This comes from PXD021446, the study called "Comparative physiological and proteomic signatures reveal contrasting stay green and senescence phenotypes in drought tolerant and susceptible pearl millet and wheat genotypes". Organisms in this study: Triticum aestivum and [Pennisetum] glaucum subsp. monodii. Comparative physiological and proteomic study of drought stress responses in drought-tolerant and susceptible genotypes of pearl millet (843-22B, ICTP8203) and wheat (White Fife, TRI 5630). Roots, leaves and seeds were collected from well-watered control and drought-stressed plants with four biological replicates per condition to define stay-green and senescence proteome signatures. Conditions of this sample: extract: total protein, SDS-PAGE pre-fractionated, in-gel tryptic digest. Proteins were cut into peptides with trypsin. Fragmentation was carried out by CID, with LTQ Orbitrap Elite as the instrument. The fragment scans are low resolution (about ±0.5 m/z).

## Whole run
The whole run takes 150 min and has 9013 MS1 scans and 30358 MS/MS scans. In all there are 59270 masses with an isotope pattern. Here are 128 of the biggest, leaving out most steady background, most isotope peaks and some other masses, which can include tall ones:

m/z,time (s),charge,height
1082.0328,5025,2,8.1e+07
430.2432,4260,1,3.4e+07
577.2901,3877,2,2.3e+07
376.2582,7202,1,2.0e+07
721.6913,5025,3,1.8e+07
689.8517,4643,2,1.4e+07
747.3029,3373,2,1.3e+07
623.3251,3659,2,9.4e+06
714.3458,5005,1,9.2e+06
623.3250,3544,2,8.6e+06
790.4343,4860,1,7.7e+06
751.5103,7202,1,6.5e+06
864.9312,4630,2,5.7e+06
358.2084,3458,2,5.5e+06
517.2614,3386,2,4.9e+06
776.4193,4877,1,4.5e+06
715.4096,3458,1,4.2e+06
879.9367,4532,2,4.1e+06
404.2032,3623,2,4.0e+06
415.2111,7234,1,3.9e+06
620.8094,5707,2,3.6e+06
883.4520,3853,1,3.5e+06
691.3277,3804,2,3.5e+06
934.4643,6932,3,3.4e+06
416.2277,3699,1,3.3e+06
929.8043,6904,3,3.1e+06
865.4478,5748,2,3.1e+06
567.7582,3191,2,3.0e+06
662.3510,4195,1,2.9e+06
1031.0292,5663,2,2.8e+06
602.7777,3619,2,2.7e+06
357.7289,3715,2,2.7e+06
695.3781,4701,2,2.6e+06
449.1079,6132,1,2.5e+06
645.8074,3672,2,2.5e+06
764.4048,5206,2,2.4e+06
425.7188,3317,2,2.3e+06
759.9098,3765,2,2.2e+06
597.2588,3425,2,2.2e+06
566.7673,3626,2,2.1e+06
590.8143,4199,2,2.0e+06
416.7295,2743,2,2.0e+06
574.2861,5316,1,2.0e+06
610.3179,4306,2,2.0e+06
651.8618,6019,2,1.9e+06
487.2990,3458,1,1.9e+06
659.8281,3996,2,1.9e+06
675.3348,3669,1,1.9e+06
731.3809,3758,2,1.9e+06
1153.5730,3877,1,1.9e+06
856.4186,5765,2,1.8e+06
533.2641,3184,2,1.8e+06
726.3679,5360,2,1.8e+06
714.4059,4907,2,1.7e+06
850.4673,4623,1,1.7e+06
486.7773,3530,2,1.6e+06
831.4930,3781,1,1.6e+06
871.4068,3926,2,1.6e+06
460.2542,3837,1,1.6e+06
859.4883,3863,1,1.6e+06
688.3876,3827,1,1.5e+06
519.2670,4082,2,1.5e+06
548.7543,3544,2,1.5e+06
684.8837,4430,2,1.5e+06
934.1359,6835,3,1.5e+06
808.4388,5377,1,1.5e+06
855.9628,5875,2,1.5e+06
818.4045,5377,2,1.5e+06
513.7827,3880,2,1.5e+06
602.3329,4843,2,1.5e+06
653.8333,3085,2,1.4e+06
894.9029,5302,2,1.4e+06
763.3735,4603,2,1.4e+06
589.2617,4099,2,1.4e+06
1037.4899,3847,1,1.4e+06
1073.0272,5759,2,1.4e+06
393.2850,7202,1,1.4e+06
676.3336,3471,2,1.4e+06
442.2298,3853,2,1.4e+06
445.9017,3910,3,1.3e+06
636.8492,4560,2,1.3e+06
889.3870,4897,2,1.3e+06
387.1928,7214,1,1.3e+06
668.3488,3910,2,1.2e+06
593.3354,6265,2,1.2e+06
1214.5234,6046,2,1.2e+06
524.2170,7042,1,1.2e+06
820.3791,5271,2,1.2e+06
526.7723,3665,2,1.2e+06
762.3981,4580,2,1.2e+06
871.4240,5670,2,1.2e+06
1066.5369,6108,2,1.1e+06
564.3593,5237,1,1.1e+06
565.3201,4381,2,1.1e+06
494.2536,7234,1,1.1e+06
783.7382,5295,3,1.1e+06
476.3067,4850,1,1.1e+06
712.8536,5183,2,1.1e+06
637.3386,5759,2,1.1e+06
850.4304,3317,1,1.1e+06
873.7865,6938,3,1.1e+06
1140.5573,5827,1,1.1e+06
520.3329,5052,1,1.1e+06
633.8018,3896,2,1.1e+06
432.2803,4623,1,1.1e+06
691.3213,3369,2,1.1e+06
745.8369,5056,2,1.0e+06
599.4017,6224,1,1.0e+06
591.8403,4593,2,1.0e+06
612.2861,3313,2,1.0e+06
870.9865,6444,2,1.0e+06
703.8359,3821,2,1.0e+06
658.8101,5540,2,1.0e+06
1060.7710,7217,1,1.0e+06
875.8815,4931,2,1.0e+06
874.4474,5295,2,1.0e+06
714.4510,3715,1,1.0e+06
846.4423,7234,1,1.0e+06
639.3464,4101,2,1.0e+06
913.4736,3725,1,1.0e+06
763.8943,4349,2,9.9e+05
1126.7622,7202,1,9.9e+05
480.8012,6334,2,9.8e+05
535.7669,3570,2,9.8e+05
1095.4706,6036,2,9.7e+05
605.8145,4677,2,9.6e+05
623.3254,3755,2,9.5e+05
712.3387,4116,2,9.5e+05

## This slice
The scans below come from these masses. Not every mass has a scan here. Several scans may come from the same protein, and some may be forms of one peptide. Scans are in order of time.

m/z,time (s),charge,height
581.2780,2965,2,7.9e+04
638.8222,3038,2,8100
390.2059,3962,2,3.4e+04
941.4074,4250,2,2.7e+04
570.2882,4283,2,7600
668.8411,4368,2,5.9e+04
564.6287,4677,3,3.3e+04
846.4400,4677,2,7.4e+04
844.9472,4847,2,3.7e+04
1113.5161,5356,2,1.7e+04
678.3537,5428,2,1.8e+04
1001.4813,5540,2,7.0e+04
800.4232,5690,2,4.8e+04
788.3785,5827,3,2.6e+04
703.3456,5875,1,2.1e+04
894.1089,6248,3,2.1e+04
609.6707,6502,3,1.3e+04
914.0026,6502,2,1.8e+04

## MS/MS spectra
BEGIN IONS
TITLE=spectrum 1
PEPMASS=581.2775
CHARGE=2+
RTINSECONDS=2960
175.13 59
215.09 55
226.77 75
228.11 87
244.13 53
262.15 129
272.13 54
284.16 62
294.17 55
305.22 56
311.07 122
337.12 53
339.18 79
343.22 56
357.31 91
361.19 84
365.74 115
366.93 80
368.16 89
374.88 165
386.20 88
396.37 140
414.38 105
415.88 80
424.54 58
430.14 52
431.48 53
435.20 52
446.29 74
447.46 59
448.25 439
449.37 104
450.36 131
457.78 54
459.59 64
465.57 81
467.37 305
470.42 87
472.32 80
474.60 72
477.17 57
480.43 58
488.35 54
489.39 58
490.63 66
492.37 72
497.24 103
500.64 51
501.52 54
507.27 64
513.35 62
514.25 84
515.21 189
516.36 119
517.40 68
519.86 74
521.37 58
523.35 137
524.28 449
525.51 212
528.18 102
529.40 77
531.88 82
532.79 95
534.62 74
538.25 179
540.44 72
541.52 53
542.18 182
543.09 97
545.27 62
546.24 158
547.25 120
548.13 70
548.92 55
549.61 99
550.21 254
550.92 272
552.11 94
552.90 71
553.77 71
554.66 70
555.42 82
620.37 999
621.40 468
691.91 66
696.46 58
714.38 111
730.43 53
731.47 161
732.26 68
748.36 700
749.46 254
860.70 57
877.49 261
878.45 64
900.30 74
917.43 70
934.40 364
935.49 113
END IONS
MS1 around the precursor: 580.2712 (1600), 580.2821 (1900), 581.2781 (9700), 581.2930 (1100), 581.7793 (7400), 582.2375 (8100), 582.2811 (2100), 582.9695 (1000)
Possible sequences:
1. GGLGEQGDSVSR, probability 0.99
Explained peaks: y1 175.13, y2 262.15, y3 361.19, y4 448.25, y6 620.37, y7 748.36, y7++ 374.88, y8 877.49, y9 934.40, b3 228.11, b6 542.18, b8 714.38, y2-H2O 244.13, y3-H2O 343.22, y5-H2O 545.27, y5-NH3 546.24, y7-H2O 730.43, y9-NH3 917.43, a5 386.20, a6 514.25, y10++ or b6-H2O 524.28, y4 isotope 449.37, y6 isotope 621.40, y7 isotope 749.46, y8 isotope 878.45, y9 isotope 935.49

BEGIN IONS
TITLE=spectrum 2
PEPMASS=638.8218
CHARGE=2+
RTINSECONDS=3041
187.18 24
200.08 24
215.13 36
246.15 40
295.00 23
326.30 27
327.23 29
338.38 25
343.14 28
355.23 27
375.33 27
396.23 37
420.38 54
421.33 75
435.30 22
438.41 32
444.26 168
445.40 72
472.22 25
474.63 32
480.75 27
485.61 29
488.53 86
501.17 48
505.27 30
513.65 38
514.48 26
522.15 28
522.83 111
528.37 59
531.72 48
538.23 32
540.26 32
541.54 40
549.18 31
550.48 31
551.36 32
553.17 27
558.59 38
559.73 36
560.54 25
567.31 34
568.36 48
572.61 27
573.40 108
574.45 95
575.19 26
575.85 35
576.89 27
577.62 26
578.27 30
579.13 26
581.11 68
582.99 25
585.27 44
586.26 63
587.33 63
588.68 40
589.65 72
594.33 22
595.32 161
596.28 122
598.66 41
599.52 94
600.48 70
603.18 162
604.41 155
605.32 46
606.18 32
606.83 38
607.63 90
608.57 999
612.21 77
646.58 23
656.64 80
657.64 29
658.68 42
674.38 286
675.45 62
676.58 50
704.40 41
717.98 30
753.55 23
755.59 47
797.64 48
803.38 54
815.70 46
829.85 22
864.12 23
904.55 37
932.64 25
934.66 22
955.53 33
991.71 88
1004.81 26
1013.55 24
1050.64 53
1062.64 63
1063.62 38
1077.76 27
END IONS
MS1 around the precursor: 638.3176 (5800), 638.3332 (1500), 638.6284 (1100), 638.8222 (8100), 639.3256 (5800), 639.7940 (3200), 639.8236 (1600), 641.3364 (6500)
Possible sequences:
1. TLASTETEPTAR, probability 0.99
Explained peaks: y2 246.15, y4 444.26, y5 573.40, y6 674.38, y7 803.38, y8 904.55, y9 991.71, y10 1062.64, b2 215.13, b6 603.18, b7 704.40, y10-H2O++ 522.83, b4-H2O 355.23, b10-H2O 1013.55, a2 187.18, y6 isotope 675.45, y10 isotope 1063.62

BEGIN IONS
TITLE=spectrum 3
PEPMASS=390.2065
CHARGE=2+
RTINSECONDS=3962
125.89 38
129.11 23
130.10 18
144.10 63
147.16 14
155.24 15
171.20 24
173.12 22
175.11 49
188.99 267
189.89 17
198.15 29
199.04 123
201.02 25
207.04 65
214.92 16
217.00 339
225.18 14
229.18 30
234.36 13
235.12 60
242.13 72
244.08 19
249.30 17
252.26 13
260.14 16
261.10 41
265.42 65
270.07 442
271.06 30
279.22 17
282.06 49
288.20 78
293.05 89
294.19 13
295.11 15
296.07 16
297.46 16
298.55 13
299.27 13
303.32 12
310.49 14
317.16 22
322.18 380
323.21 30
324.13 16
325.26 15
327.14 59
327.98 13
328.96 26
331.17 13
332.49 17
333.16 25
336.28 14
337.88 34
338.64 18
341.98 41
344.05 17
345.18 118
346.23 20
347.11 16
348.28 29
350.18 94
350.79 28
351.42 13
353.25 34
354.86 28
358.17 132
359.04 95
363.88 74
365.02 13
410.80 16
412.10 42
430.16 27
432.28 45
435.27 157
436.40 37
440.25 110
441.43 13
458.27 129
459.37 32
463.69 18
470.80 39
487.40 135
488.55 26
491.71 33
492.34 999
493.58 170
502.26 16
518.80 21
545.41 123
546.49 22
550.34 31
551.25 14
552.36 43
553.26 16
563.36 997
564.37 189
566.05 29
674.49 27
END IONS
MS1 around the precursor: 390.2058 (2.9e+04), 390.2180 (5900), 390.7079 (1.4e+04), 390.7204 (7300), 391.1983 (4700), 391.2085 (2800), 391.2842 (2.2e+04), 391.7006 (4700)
Possible sequences:
1. DTAGIFR, probability 0.99
Explained peaks: y1 175.11, y2 322.18, y3 435.27, y4 492.34, y5 563.36, b2 217.00, b3 288.20, b4 345.18, b5 458.27, b2-H2O 199.04, b3-H2O 270.07, b4-H2O 327.14, b5-H2O 440.25, a2 188.99, y3 isotope 436.40, b5-H2O isotope 441.43, b5 isotope 459.37, y5 isotope 564.37

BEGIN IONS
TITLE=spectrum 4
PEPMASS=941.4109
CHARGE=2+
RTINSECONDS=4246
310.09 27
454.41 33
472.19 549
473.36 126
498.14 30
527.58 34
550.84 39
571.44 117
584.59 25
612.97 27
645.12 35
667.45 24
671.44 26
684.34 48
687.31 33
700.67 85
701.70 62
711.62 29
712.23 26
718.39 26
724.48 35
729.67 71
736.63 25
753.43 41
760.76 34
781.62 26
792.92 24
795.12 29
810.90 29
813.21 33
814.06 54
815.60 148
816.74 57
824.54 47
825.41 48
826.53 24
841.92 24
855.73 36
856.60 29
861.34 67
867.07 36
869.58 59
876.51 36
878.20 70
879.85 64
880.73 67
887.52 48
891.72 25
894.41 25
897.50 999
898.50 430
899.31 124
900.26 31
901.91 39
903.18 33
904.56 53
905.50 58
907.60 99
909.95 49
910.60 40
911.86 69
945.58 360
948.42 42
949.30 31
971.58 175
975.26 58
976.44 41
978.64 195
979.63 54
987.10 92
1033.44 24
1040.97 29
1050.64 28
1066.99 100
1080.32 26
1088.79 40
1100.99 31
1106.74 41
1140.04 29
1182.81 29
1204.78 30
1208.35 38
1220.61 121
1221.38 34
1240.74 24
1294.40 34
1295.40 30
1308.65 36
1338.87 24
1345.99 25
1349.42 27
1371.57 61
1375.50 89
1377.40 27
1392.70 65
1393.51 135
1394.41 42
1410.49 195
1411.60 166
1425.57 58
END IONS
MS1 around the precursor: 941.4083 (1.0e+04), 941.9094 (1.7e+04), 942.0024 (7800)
Possible sequences:
1. SDEDSQNQYDEVPLSR, probability 0.99
Explained peaks: y4 472.19, y5 571.44, y6 700.67, y7 815.60, y8 978.64, y9 1106.74, y10 1220.61, b12 1410.49, y4-H2O 454.41, b11-NH3 1294.40, b12-NH3 1393.51, y4 isotope 473.36, y7 isotope 816.74, y8 isotope 979.63, b11-NH3 isotope 1295.40, b12-NH3 isotope 1394.41, b12 isotope 1411.60

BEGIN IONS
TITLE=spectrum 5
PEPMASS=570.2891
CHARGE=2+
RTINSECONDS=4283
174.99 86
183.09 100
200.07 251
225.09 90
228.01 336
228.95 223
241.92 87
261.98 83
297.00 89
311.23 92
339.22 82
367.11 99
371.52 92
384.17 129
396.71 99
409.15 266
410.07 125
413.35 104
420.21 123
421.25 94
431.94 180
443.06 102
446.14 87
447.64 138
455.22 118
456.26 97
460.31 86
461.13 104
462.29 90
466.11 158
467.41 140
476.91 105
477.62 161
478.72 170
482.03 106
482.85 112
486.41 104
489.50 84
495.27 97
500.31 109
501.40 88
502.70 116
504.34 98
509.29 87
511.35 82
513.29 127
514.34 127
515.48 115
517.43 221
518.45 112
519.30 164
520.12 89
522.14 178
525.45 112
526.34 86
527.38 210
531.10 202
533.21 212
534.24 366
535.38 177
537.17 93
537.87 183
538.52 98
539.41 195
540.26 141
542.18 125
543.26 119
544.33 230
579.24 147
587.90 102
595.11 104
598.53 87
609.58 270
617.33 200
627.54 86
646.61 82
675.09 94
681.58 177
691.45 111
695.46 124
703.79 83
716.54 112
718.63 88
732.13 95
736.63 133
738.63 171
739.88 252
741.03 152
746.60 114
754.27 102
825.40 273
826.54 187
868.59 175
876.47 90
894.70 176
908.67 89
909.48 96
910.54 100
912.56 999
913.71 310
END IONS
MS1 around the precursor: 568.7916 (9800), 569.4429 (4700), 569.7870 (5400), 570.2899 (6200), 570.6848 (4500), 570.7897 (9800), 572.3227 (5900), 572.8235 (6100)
Possible sequences:
1. NLSSESIFSR, probability 0.99
Explained peaks: y1 174.99, y2 261.98, y3 409.15, y4 522.14, y7 825.40, y8 912.56, b2 228.01, b5 531.10, b3-H2O 297.00, b4-H2O 384.17, a2 200.07, y7 isotope 826.54, y8 isotope 913.71

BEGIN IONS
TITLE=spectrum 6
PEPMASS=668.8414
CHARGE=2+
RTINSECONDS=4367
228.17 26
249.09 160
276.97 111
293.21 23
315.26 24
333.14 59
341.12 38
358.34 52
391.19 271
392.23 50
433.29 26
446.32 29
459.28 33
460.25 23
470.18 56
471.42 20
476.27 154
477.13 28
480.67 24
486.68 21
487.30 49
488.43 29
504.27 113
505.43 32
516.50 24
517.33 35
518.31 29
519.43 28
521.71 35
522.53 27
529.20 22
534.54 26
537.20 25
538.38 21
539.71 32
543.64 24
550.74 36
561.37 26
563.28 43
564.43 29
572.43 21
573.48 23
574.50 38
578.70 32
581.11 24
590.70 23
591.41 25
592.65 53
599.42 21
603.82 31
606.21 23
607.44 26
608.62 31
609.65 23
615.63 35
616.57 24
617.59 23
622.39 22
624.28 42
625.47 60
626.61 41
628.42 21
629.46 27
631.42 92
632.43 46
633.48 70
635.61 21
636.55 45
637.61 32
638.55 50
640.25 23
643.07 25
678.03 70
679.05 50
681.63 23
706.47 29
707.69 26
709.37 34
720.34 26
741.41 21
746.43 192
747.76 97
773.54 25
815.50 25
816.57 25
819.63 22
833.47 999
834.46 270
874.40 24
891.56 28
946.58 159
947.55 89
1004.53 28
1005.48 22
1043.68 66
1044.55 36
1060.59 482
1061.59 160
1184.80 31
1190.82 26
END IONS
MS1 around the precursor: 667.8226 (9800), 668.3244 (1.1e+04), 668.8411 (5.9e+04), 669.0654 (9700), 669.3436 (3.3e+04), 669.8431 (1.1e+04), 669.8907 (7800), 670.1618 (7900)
Possible sequences:
1. YLNISDNALGEK, probability 0.99
Explained peaks: y3 333.14, y4 446.32, y5 517.33, y6 631.42, y7 746.43, y8 833.47, y9 946.58, y10 1060.59, b3 391.19, b4 504.27, b5 591.41, b6 706.47, b8 891.56, b9 1004.53, b10 1061.59, y3-H2O 315.26, y8-H2O 815.50, b4-NH3 487.30, b8-NH3 874.40, a2 249.09, a4 476.27, b3 isotope 392.23, b4 isotope 505.43, y6 isotope 632.43, y8 isotope 834.46, y9 isotope 947.55, b9 isotope 1005.48

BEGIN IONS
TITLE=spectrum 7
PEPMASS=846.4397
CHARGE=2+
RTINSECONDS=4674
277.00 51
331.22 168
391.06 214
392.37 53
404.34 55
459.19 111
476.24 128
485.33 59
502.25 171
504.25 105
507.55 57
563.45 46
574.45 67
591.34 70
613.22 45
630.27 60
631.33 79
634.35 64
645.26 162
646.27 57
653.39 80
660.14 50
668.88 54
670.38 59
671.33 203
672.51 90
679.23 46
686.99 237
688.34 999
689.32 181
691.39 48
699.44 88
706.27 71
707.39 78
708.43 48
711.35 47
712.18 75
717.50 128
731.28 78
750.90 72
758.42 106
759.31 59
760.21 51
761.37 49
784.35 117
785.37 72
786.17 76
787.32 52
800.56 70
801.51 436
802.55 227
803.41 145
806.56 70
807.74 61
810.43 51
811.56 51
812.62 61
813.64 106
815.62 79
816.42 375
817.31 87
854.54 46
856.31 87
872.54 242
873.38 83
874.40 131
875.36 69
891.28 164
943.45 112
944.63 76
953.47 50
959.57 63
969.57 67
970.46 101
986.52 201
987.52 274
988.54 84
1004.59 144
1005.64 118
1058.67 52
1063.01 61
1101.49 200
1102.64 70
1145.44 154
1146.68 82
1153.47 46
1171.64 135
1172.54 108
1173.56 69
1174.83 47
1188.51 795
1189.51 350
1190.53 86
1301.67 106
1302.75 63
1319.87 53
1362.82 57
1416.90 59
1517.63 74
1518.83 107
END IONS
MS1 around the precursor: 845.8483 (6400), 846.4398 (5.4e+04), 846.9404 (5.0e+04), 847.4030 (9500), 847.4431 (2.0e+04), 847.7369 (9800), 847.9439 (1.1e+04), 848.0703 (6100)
Against scan 6, the neutral mass is about 355.20 Da heavier. Recurring here: that scan's b3, b4, b5, b6, b8 and b9. Moved by the same mass: scan 6's y3 to 688.34 (y6 here), y4 to 801.51 (y7 here), y5 to 872.54 (y8 here), y6 to 986.52 (y9 here), y7 to 1101.49 (y10 here).
Possible sequences:
1. YLNISDNALGEK(+43.01)GVR, probability 0.90
Explained peaks: y3 331.22, y4 502.25, y5 631.33, y6 688.34, y7 801.51, y8 872.54, y9 986.52, y10 1101.49, y11 1188.51, y12 1301.67, b2 277.00, b3 391.06, b4 504.25, b5 591.34, b6 706.27, b8 891.28, b9 1004.59, b14 1517.63, y5-H2O 613.22, y6-H2O 670.38, y6-NH3 671.33, y7-NH3 784.35, y8-H2O 854.54, y9-NH3 969.57, y11-NH3 1171.64, y13-H2O++ 699.44, b5-NH3 574.45, b8-NH3 874.40, b9-NH3 987.52, a4 476.24, y6-NH3 isotope 672.51, y7-NH3 isotope 785.37, y7 isotope 802.55, b8-NH3 isotope 875.36, b9-NH3 isotope 988.54, b9 isotope 1005.64, y10 isotope 1102.64, y11 isotope 1189.51, y12 isotope 1302.75

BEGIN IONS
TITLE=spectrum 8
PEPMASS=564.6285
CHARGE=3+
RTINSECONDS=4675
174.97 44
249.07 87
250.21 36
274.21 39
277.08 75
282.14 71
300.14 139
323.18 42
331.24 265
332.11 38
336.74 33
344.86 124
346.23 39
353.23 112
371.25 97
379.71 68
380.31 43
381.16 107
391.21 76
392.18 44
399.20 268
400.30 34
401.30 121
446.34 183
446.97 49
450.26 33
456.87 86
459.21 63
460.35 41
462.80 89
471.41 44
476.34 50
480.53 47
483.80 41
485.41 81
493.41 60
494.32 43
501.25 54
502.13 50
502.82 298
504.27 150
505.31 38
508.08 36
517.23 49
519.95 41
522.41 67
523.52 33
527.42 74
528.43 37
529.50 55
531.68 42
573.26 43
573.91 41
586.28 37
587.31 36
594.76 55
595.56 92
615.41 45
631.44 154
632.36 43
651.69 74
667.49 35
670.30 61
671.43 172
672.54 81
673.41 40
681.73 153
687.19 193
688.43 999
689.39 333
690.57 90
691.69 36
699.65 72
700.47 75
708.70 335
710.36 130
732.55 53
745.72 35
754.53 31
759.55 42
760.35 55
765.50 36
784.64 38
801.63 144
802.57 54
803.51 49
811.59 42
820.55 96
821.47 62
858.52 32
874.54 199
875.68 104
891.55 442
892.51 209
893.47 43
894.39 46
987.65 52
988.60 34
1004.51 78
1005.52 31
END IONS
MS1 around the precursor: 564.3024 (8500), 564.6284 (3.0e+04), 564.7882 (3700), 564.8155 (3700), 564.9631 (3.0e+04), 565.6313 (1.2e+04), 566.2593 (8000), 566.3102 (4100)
Same neutral mass as scan 7, at another charge and at about the same time. Recurring here: scan 7's b3, b4, b8, b9, y3, y5, y6 and y7.
Possible sequences:
1. YLNISDNALGEK(+43.01)GVR, probability 0.90
Explained peaks: y2 274.21, y3 331.24, y5 631.44, y6 688.43, y6++ 344.86, y7 801.63, y7++ 401.30, y13++ 708.70, b3 391.21, b4 504.27, b7 820.55, b8 891.55, b8++ 446.34, b9 1004.51, b9++ 502.82, b12++ 681.73, y6-NH3 671.43, b4 isotope 505.31, y5 isotope 632.36, y6-NH3 isotope 672.54, y6 isotope 689.39, y7 isotope 802.57, b7 isotope 821.47, b8 isotope 892.51, b9 isotope 1005.52

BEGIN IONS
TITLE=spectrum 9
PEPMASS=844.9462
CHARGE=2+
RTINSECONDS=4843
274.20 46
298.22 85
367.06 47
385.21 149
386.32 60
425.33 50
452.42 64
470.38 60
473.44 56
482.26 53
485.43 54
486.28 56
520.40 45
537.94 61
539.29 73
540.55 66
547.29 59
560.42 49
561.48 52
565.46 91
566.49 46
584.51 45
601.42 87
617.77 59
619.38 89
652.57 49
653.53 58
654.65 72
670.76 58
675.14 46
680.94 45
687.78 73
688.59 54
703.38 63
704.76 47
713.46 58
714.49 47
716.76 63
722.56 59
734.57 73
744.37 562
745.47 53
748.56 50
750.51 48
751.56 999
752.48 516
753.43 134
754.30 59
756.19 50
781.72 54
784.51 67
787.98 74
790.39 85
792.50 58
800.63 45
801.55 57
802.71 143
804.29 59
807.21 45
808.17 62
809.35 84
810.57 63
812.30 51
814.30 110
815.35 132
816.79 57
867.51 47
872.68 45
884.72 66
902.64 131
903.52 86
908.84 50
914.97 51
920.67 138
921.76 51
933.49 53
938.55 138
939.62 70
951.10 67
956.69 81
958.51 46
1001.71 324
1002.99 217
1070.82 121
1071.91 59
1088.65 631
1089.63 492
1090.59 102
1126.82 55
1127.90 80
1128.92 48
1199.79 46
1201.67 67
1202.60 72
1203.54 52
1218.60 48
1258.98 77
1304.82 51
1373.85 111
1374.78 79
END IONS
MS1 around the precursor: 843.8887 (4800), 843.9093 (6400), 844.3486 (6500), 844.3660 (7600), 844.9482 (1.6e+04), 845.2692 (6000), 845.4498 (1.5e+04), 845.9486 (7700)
Possible sequences:
1. TTLN(+0.98)GISYSPPATPLR, probability 0.95
Explained peaks: y3 385.21, y7 751.56, y9 1001.71, y10 1088.65, y11 1201.67, y13 1373.85, y14++ 744.37, b6 601.42, b9 938.55, b13 1304.82, y7-NH3 734.57, b3-H2O 298.22, b5-H2O 470.38, b9-H2O 920.67, y7 isotope 752.48, b9-H2O isotope 921.76, b9 isotope 939.62, y10 isotope 1089.63, y13 isotope 1374.78

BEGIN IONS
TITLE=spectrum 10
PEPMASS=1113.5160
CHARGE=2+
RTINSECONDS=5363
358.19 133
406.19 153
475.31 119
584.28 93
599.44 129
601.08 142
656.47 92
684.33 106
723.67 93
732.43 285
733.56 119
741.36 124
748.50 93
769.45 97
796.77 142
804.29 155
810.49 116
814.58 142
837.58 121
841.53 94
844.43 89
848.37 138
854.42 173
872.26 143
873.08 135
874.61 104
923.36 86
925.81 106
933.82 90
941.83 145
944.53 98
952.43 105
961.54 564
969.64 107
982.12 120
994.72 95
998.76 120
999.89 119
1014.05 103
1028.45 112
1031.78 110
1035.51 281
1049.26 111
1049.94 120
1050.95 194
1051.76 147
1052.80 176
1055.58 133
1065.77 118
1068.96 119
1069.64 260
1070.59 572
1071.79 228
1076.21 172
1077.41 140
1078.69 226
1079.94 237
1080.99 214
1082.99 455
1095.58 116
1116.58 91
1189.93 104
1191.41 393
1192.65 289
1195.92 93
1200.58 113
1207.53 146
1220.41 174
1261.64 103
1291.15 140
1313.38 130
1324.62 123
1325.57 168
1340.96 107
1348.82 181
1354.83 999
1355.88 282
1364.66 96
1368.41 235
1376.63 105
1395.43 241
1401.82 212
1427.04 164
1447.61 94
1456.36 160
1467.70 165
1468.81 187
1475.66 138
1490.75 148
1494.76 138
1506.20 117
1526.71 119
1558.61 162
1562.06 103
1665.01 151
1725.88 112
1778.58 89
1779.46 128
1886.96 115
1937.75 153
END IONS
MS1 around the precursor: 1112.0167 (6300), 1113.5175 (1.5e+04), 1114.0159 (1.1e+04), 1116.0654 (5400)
Possible sequences:
1. SQGDLEELYVMNDGISGEAAK, probability 0.99
Explained peaks: y5 475.31, y8 732.43, y10 961.54, y12 1191.41, y13 1354.83, y14 1467.70, y16 1725.88, b9 1035.51, b13 1494.76, b7-H2O 741.36, b8-H2O 854.42, b10-H2O 1116.58, a8 844.43, y8 isotope 733.56, y13 isotope 1355.88, y14 isotope 1468.81

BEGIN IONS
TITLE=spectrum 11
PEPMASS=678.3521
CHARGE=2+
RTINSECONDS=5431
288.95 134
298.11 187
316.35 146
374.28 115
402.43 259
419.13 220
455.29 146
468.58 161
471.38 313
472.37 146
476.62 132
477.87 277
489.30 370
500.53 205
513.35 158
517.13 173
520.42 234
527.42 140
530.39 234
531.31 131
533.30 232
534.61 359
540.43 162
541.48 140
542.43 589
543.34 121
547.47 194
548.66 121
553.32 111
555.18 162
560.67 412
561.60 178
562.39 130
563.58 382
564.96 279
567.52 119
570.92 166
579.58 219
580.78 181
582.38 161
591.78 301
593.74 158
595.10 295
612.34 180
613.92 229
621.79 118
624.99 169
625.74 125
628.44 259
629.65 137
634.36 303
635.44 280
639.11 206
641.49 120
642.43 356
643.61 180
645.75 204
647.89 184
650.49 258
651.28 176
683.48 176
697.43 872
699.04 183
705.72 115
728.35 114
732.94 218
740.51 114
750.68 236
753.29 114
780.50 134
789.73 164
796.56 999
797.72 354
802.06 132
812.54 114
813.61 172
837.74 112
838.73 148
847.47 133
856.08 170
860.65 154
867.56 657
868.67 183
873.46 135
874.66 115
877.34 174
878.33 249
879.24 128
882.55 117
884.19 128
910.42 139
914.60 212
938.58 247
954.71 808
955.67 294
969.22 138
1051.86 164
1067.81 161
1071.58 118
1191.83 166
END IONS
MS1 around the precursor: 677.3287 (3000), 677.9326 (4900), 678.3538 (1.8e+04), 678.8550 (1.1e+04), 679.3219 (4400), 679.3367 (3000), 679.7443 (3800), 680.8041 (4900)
Possible sequences:
1. (+42.01)-MDLSAVHAALSAK, probability 0.99
Explained peaks: y6 560.67, y7 697.43, y8 796.56, y10 954.71, y11 1067.81, y11++ 534.61, y12++ 591.78, b3 402.43, b9 938.58, b5-H2O 542.43, b6-H2O 641.49, a3 374.28, b4-H2O or y5-H2O 471.38, b4 or y5 489.30, y9 or b8 867.56, b5-H2O isotope 543.34, y6 isotope 561.60, y8 isotope 797.72, y10 isotope 955.67

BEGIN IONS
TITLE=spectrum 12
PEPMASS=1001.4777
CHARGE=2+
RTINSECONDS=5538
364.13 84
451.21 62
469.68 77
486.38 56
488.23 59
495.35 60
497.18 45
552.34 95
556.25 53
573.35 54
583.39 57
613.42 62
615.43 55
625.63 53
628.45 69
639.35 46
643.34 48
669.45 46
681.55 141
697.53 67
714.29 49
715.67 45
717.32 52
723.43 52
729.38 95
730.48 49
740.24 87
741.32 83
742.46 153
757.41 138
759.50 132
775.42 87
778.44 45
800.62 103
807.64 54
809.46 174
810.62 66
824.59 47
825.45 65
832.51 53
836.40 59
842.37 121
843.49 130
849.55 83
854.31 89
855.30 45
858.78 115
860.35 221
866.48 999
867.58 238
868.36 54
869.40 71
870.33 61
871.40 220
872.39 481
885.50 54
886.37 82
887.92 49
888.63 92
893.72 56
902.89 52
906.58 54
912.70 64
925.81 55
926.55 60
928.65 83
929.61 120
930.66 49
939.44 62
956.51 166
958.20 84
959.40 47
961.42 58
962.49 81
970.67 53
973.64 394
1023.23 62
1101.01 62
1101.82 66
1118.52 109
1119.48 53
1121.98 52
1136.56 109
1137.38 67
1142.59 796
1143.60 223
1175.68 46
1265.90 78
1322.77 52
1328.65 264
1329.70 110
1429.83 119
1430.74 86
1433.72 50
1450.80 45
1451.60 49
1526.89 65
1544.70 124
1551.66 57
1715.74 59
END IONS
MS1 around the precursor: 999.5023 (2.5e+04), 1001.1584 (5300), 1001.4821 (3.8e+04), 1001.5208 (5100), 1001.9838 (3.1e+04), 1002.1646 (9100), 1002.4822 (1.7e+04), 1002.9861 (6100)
Possible sequences:
1. TENLDTWYLGQETYIR, probability 0.99
Explained peaks: y3 451.21, y4 552.34, y5 681.55, y6 809.46, y7 866.48, y9 1142.59, y10 1328.65, y11 1429.83, y12 1544.70, y14++ 886.37, b5 573.35, b7 860.35, b9 1136.56, b12 1450.80, b13 1551.66, y8-NH3 962.49, b5-NH3 556.25, b7-H2O 842.37, b7-NH3 843.49, b9-H2O 1118.52, b10-H2O 1175.68, b12-NH3 1433.72, a7 832.51, y6 isotope 810.62, y7 isotope 867.58, b9 isotope 1137.38, y9 isotope 1143.60, y10 isotope 1329.70, y11 isotope 1430.74

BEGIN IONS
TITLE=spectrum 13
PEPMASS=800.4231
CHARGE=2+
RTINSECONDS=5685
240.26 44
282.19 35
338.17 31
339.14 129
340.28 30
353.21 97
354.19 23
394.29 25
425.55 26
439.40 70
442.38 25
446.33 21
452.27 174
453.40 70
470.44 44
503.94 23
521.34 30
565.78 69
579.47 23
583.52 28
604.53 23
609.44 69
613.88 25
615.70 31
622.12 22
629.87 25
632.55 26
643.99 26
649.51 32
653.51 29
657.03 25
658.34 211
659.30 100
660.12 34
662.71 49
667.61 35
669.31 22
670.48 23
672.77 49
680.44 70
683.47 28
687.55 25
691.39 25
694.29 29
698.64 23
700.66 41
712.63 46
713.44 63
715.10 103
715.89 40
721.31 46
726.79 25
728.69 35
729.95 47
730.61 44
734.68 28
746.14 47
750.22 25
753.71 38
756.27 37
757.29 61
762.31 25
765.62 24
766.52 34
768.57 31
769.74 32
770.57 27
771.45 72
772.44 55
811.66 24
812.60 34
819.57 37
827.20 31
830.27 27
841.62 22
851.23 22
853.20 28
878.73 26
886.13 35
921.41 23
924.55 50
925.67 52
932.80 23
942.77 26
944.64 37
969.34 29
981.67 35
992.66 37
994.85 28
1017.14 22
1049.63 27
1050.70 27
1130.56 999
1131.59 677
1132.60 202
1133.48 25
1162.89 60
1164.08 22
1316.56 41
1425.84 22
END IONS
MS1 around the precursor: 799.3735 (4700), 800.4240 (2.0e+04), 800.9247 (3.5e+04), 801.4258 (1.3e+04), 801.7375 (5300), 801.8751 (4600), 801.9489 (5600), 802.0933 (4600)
Possible sequences:
1. AVISVPFDIPDGDVR, probability 0.99
Explained peaks: y4 446.33, y6 658.34, y7 771.45, y10 1130.56, y13++ 715.10, b5 470.44, b14 1425.84, b4-H2O 353.21, b5-H2O 452.27, b9-H2O 924.55, a5 442.38, b4-H2O isotope 354.19, b5-H2O isotope 453.40, y6 isotope 659.30, y10 isotope 1131.59

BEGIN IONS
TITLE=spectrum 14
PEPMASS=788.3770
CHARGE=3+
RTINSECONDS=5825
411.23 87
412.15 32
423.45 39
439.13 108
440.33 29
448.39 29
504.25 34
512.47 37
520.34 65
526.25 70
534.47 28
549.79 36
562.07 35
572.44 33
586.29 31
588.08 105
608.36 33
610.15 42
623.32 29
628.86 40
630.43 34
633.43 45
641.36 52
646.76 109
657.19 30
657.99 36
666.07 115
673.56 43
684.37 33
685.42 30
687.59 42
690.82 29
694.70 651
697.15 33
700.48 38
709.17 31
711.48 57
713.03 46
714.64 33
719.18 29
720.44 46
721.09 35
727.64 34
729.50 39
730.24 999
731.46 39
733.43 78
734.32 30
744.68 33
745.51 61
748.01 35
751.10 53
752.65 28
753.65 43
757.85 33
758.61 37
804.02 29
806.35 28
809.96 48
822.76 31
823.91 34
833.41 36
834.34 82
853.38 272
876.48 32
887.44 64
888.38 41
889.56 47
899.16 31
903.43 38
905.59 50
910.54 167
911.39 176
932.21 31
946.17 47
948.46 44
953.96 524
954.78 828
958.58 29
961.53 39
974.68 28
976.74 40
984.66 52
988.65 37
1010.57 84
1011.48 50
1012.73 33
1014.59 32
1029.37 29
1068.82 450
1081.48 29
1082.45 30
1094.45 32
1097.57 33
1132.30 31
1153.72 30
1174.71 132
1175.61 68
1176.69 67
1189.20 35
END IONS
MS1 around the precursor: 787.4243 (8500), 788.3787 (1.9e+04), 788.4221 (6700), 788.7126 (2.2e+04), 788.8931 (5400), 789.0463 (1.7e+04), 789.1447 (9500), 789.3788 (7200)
Possible sequences:
1. EVDISDFVAGRPEDEALDVMR, probability 0.99
Explained peaks: y4 520.34, y5 633.43, y7 833.41, y10 1174.71, y10++ 588.08, y11++ 666.07, y12++ 694.70, y13++ 730.24, y15++ 853.38, y16++ 910.54, y17++ 953.96, y18++ 1010.57, b7 806.35, b4-H2O 439.13, y10 isotope 1175.61

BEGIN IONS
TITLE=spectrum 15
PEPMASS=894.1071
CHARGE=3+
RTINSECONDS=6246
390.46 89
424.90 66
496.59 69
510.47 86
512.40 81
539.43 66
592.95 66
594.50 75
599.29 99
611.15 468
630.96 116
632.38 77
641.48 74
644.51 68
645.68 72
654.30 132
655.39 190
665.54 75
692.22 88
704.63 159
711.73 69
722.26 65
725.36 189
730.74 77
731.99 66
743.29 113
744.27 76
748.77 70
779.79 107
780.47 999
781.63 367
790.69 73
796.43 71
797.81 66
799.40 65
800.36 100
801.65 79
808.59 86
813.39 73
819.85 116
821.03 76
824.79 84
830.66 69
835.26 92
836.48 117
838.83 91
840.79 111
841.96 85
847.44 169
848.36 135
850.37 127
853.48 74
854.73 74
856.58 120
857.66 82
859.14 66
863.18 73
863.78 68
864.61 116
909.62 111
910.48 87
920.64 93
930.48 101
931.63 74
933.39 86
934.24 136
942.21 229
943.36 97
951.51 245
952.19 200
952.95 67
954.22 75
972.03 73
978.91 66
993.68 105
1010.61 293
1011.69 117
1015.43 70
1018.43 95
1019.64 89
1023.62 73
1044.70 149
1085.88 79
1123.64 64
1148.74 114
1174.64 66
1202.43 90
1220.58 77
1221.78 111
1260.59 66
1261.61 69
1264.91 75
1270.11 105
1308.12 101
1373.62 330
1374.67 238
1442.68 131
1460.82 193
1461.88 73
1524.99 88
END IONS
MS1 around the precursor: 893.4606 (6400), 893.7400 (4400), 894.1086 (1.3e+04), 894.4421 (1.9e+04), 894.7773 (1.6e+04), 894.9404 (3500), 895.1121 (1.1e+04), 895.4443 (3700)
Possible sequences:
1. AFIEADEAK(+43.01)ELLSPLTEPGNSYSR, probability 0.90
Explained peaks: y4 512.40, y7 780.47, y8 909.62, y9 1010.61, y10 1123.64, y11 1220.58, y11++ 611.15, y12++ 654.30, b8 847.44, b11 1260.59, b11++ 630.96, b12 1373.62, b13 1460.82, b14++ 779.79, b17-H2O++ 942.21, y7 isotope 781.63, y9 isotope 1011.69, b12 isotope 1374.67, b13 isotope 1461.88

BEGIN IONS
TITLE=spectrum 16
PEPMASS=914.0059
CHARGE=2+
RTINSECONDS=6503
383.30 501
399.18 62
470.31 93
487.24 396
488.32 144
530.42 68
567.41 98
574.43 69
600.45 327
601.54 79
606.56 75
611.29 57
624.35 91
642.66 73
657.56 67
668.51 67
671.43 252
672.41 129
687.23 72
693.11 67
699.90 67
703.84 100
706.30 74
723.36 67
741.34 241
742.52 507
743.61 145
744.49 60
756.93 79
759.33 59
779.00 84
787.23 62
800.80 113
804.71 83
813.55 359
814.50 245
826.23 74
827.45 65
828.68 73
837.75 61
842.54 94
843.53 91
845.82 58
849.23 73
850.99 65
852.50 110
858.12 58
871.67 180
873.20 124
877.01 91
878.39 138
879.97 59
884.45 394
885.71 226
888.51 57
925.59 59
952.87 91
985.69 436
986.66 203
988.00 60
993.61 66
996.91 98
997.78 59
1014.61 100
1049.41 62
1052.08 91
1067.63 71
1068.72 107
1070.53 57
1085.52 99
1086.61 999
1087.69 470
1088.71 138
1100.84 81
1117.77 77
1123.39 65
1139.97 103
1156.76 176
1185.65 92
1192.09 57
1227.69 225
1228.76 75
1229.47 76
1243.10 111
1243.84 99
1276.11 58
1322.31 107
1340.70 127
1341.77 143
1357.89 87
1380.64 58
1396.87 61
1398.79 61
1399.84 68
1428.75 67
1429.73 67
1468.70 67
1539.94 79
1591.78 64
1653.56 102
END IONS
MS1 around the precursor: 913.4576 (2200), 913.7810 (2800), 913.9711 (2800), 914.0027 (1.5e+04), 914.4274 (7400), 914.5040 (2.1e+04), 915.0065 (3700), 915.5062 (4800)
Possible sequences:
1. DLLGADGVTTAAAAIGAAIR, probability 0.99
Explained peaks: y5 487.24, y6 600.45, y7 671.43, y8 742.52, y9 813.55, y10 884.45, y11 985.69, y12 1086.61, y13 1185.65, y15 1357.89, y16 1428.75, b4 399.18, b5 470.31, b8 741.34, b9 842.54, b11 1014.61, b12 1085.52, b13 1156.76, b14 1227.69, b15 1340.70, b17 1468.70, b18 1539.94, y12-H2O 1068.72, b6-H2O 567.41, b7-H2O 624.35, b8-H2O 723.36, b10-H2O 925.59, b12-H2O 1067.63, y5 isotope 488.32, y6 isotope 601.54, y7 isotope 672.41, y11 isotope 986.66, y12 isotope 1087.69, b14 isotope 1228.76, y16 isotope 1429.73

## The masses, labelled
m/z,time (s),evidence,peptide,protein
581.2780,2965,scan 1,GGLGEQGDSVSR,J domain-containing protein (A0A9R1DNR5)
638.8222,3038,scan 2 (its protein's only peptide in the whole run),TLASTETEPTAR,UBA domain-containing protein (A0A9R1H8G0) (rests on one peptide)
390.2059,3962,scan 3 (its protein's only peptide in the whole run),DTAGIFR,serine--tRNA ligase (A0A3B6PQS8) (rests on one peptide)
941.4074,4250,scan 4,SDEDSQNQYDEVPLSR,J domain-containing protein (A0A9R1DNR5)
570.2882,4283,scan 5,NLSSESIFSR,WPP domain-containing protein (A0A3B6EM97)
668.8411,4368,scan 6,YLNISDNALGEK,WPP domain-containing protein (A0A3B6EM97)
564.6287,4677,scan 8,YLNISDNALGEK(+43.01)GVR,WPP domain-containing protein (A0A3B6EM97)
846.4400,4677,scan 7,YLNISDNALGEK(+43.01)GVR,WPP domain-containing protein (A0A3B6EM97)
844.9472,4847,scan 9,TTLN(+0.98)GISYSPPATPLR,Monocopper oxidase-like protein SKU5 (A0A3B6TGE4)
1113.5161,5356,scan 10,SQGDLEELYVMNDGISGEAAK,WPP domain-containing protein (A0A3B6EM97)
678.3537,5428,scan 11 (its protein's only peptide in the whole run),(+42.01)-MDLSAVHAALSAK,COP9 signalosome complex subunit 8 (A0A3B6DEX7) (rests on one peptide)
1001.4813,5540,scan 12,TENLDTWYLGQETYIR,Monocopper oxidase-like protein SKU5 (A0A3B6TGE4)
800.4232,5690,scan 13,AVISVPFDIPDGDVR,Monocopper oxidase-like protein SKU5 (A0A3B6TGE4)
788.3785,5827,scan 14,EVDISDFVAGRPEDEALDVMR,WPP domain-containing protein (A0A3B6EM97)
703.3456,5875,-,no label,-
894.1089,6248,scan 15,AFIEADEAK(+43.01)ELLSPLTEPGNSYSR,WPP domain-containing protein (A0A3B6EM97)
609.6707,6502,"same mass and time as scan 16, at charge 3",DLLGADGVTTAAAAIGAAIR,Uncharacterized protein (A0A3B6QKW3)
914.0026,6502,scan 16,DLLGADGVTTAAAAIGAAIR,Uncharacterized protein (A0A3B6QKW3)

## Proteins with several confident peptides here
- Scans 1 and 4: 2 peptides of J domain-containing protein (CFC21_011694, A0A9R1DNR5, Triticum aestivum). These scans cover residues 294-305 and 744-759 of its 2577 residues.
- Scans 5, 6, 7, 8, 10, 14 and 15: 6 peptides of WPP domain-containing protein (A0A3B6EM97, Triticum aestivum). These scans cover residues 35-44, 134-157, 186-206, 219-233 and 241-261 of its 589 residues.
- Scans 9, 12 and 13: 3 peptides of Monocopper oxidase-like protein SKU5 (LOC123165179, A0A3B6TGE4, Triticum aestivum). These scans cover residues 150-164, 388-403 and 516-531 of its 598 residues.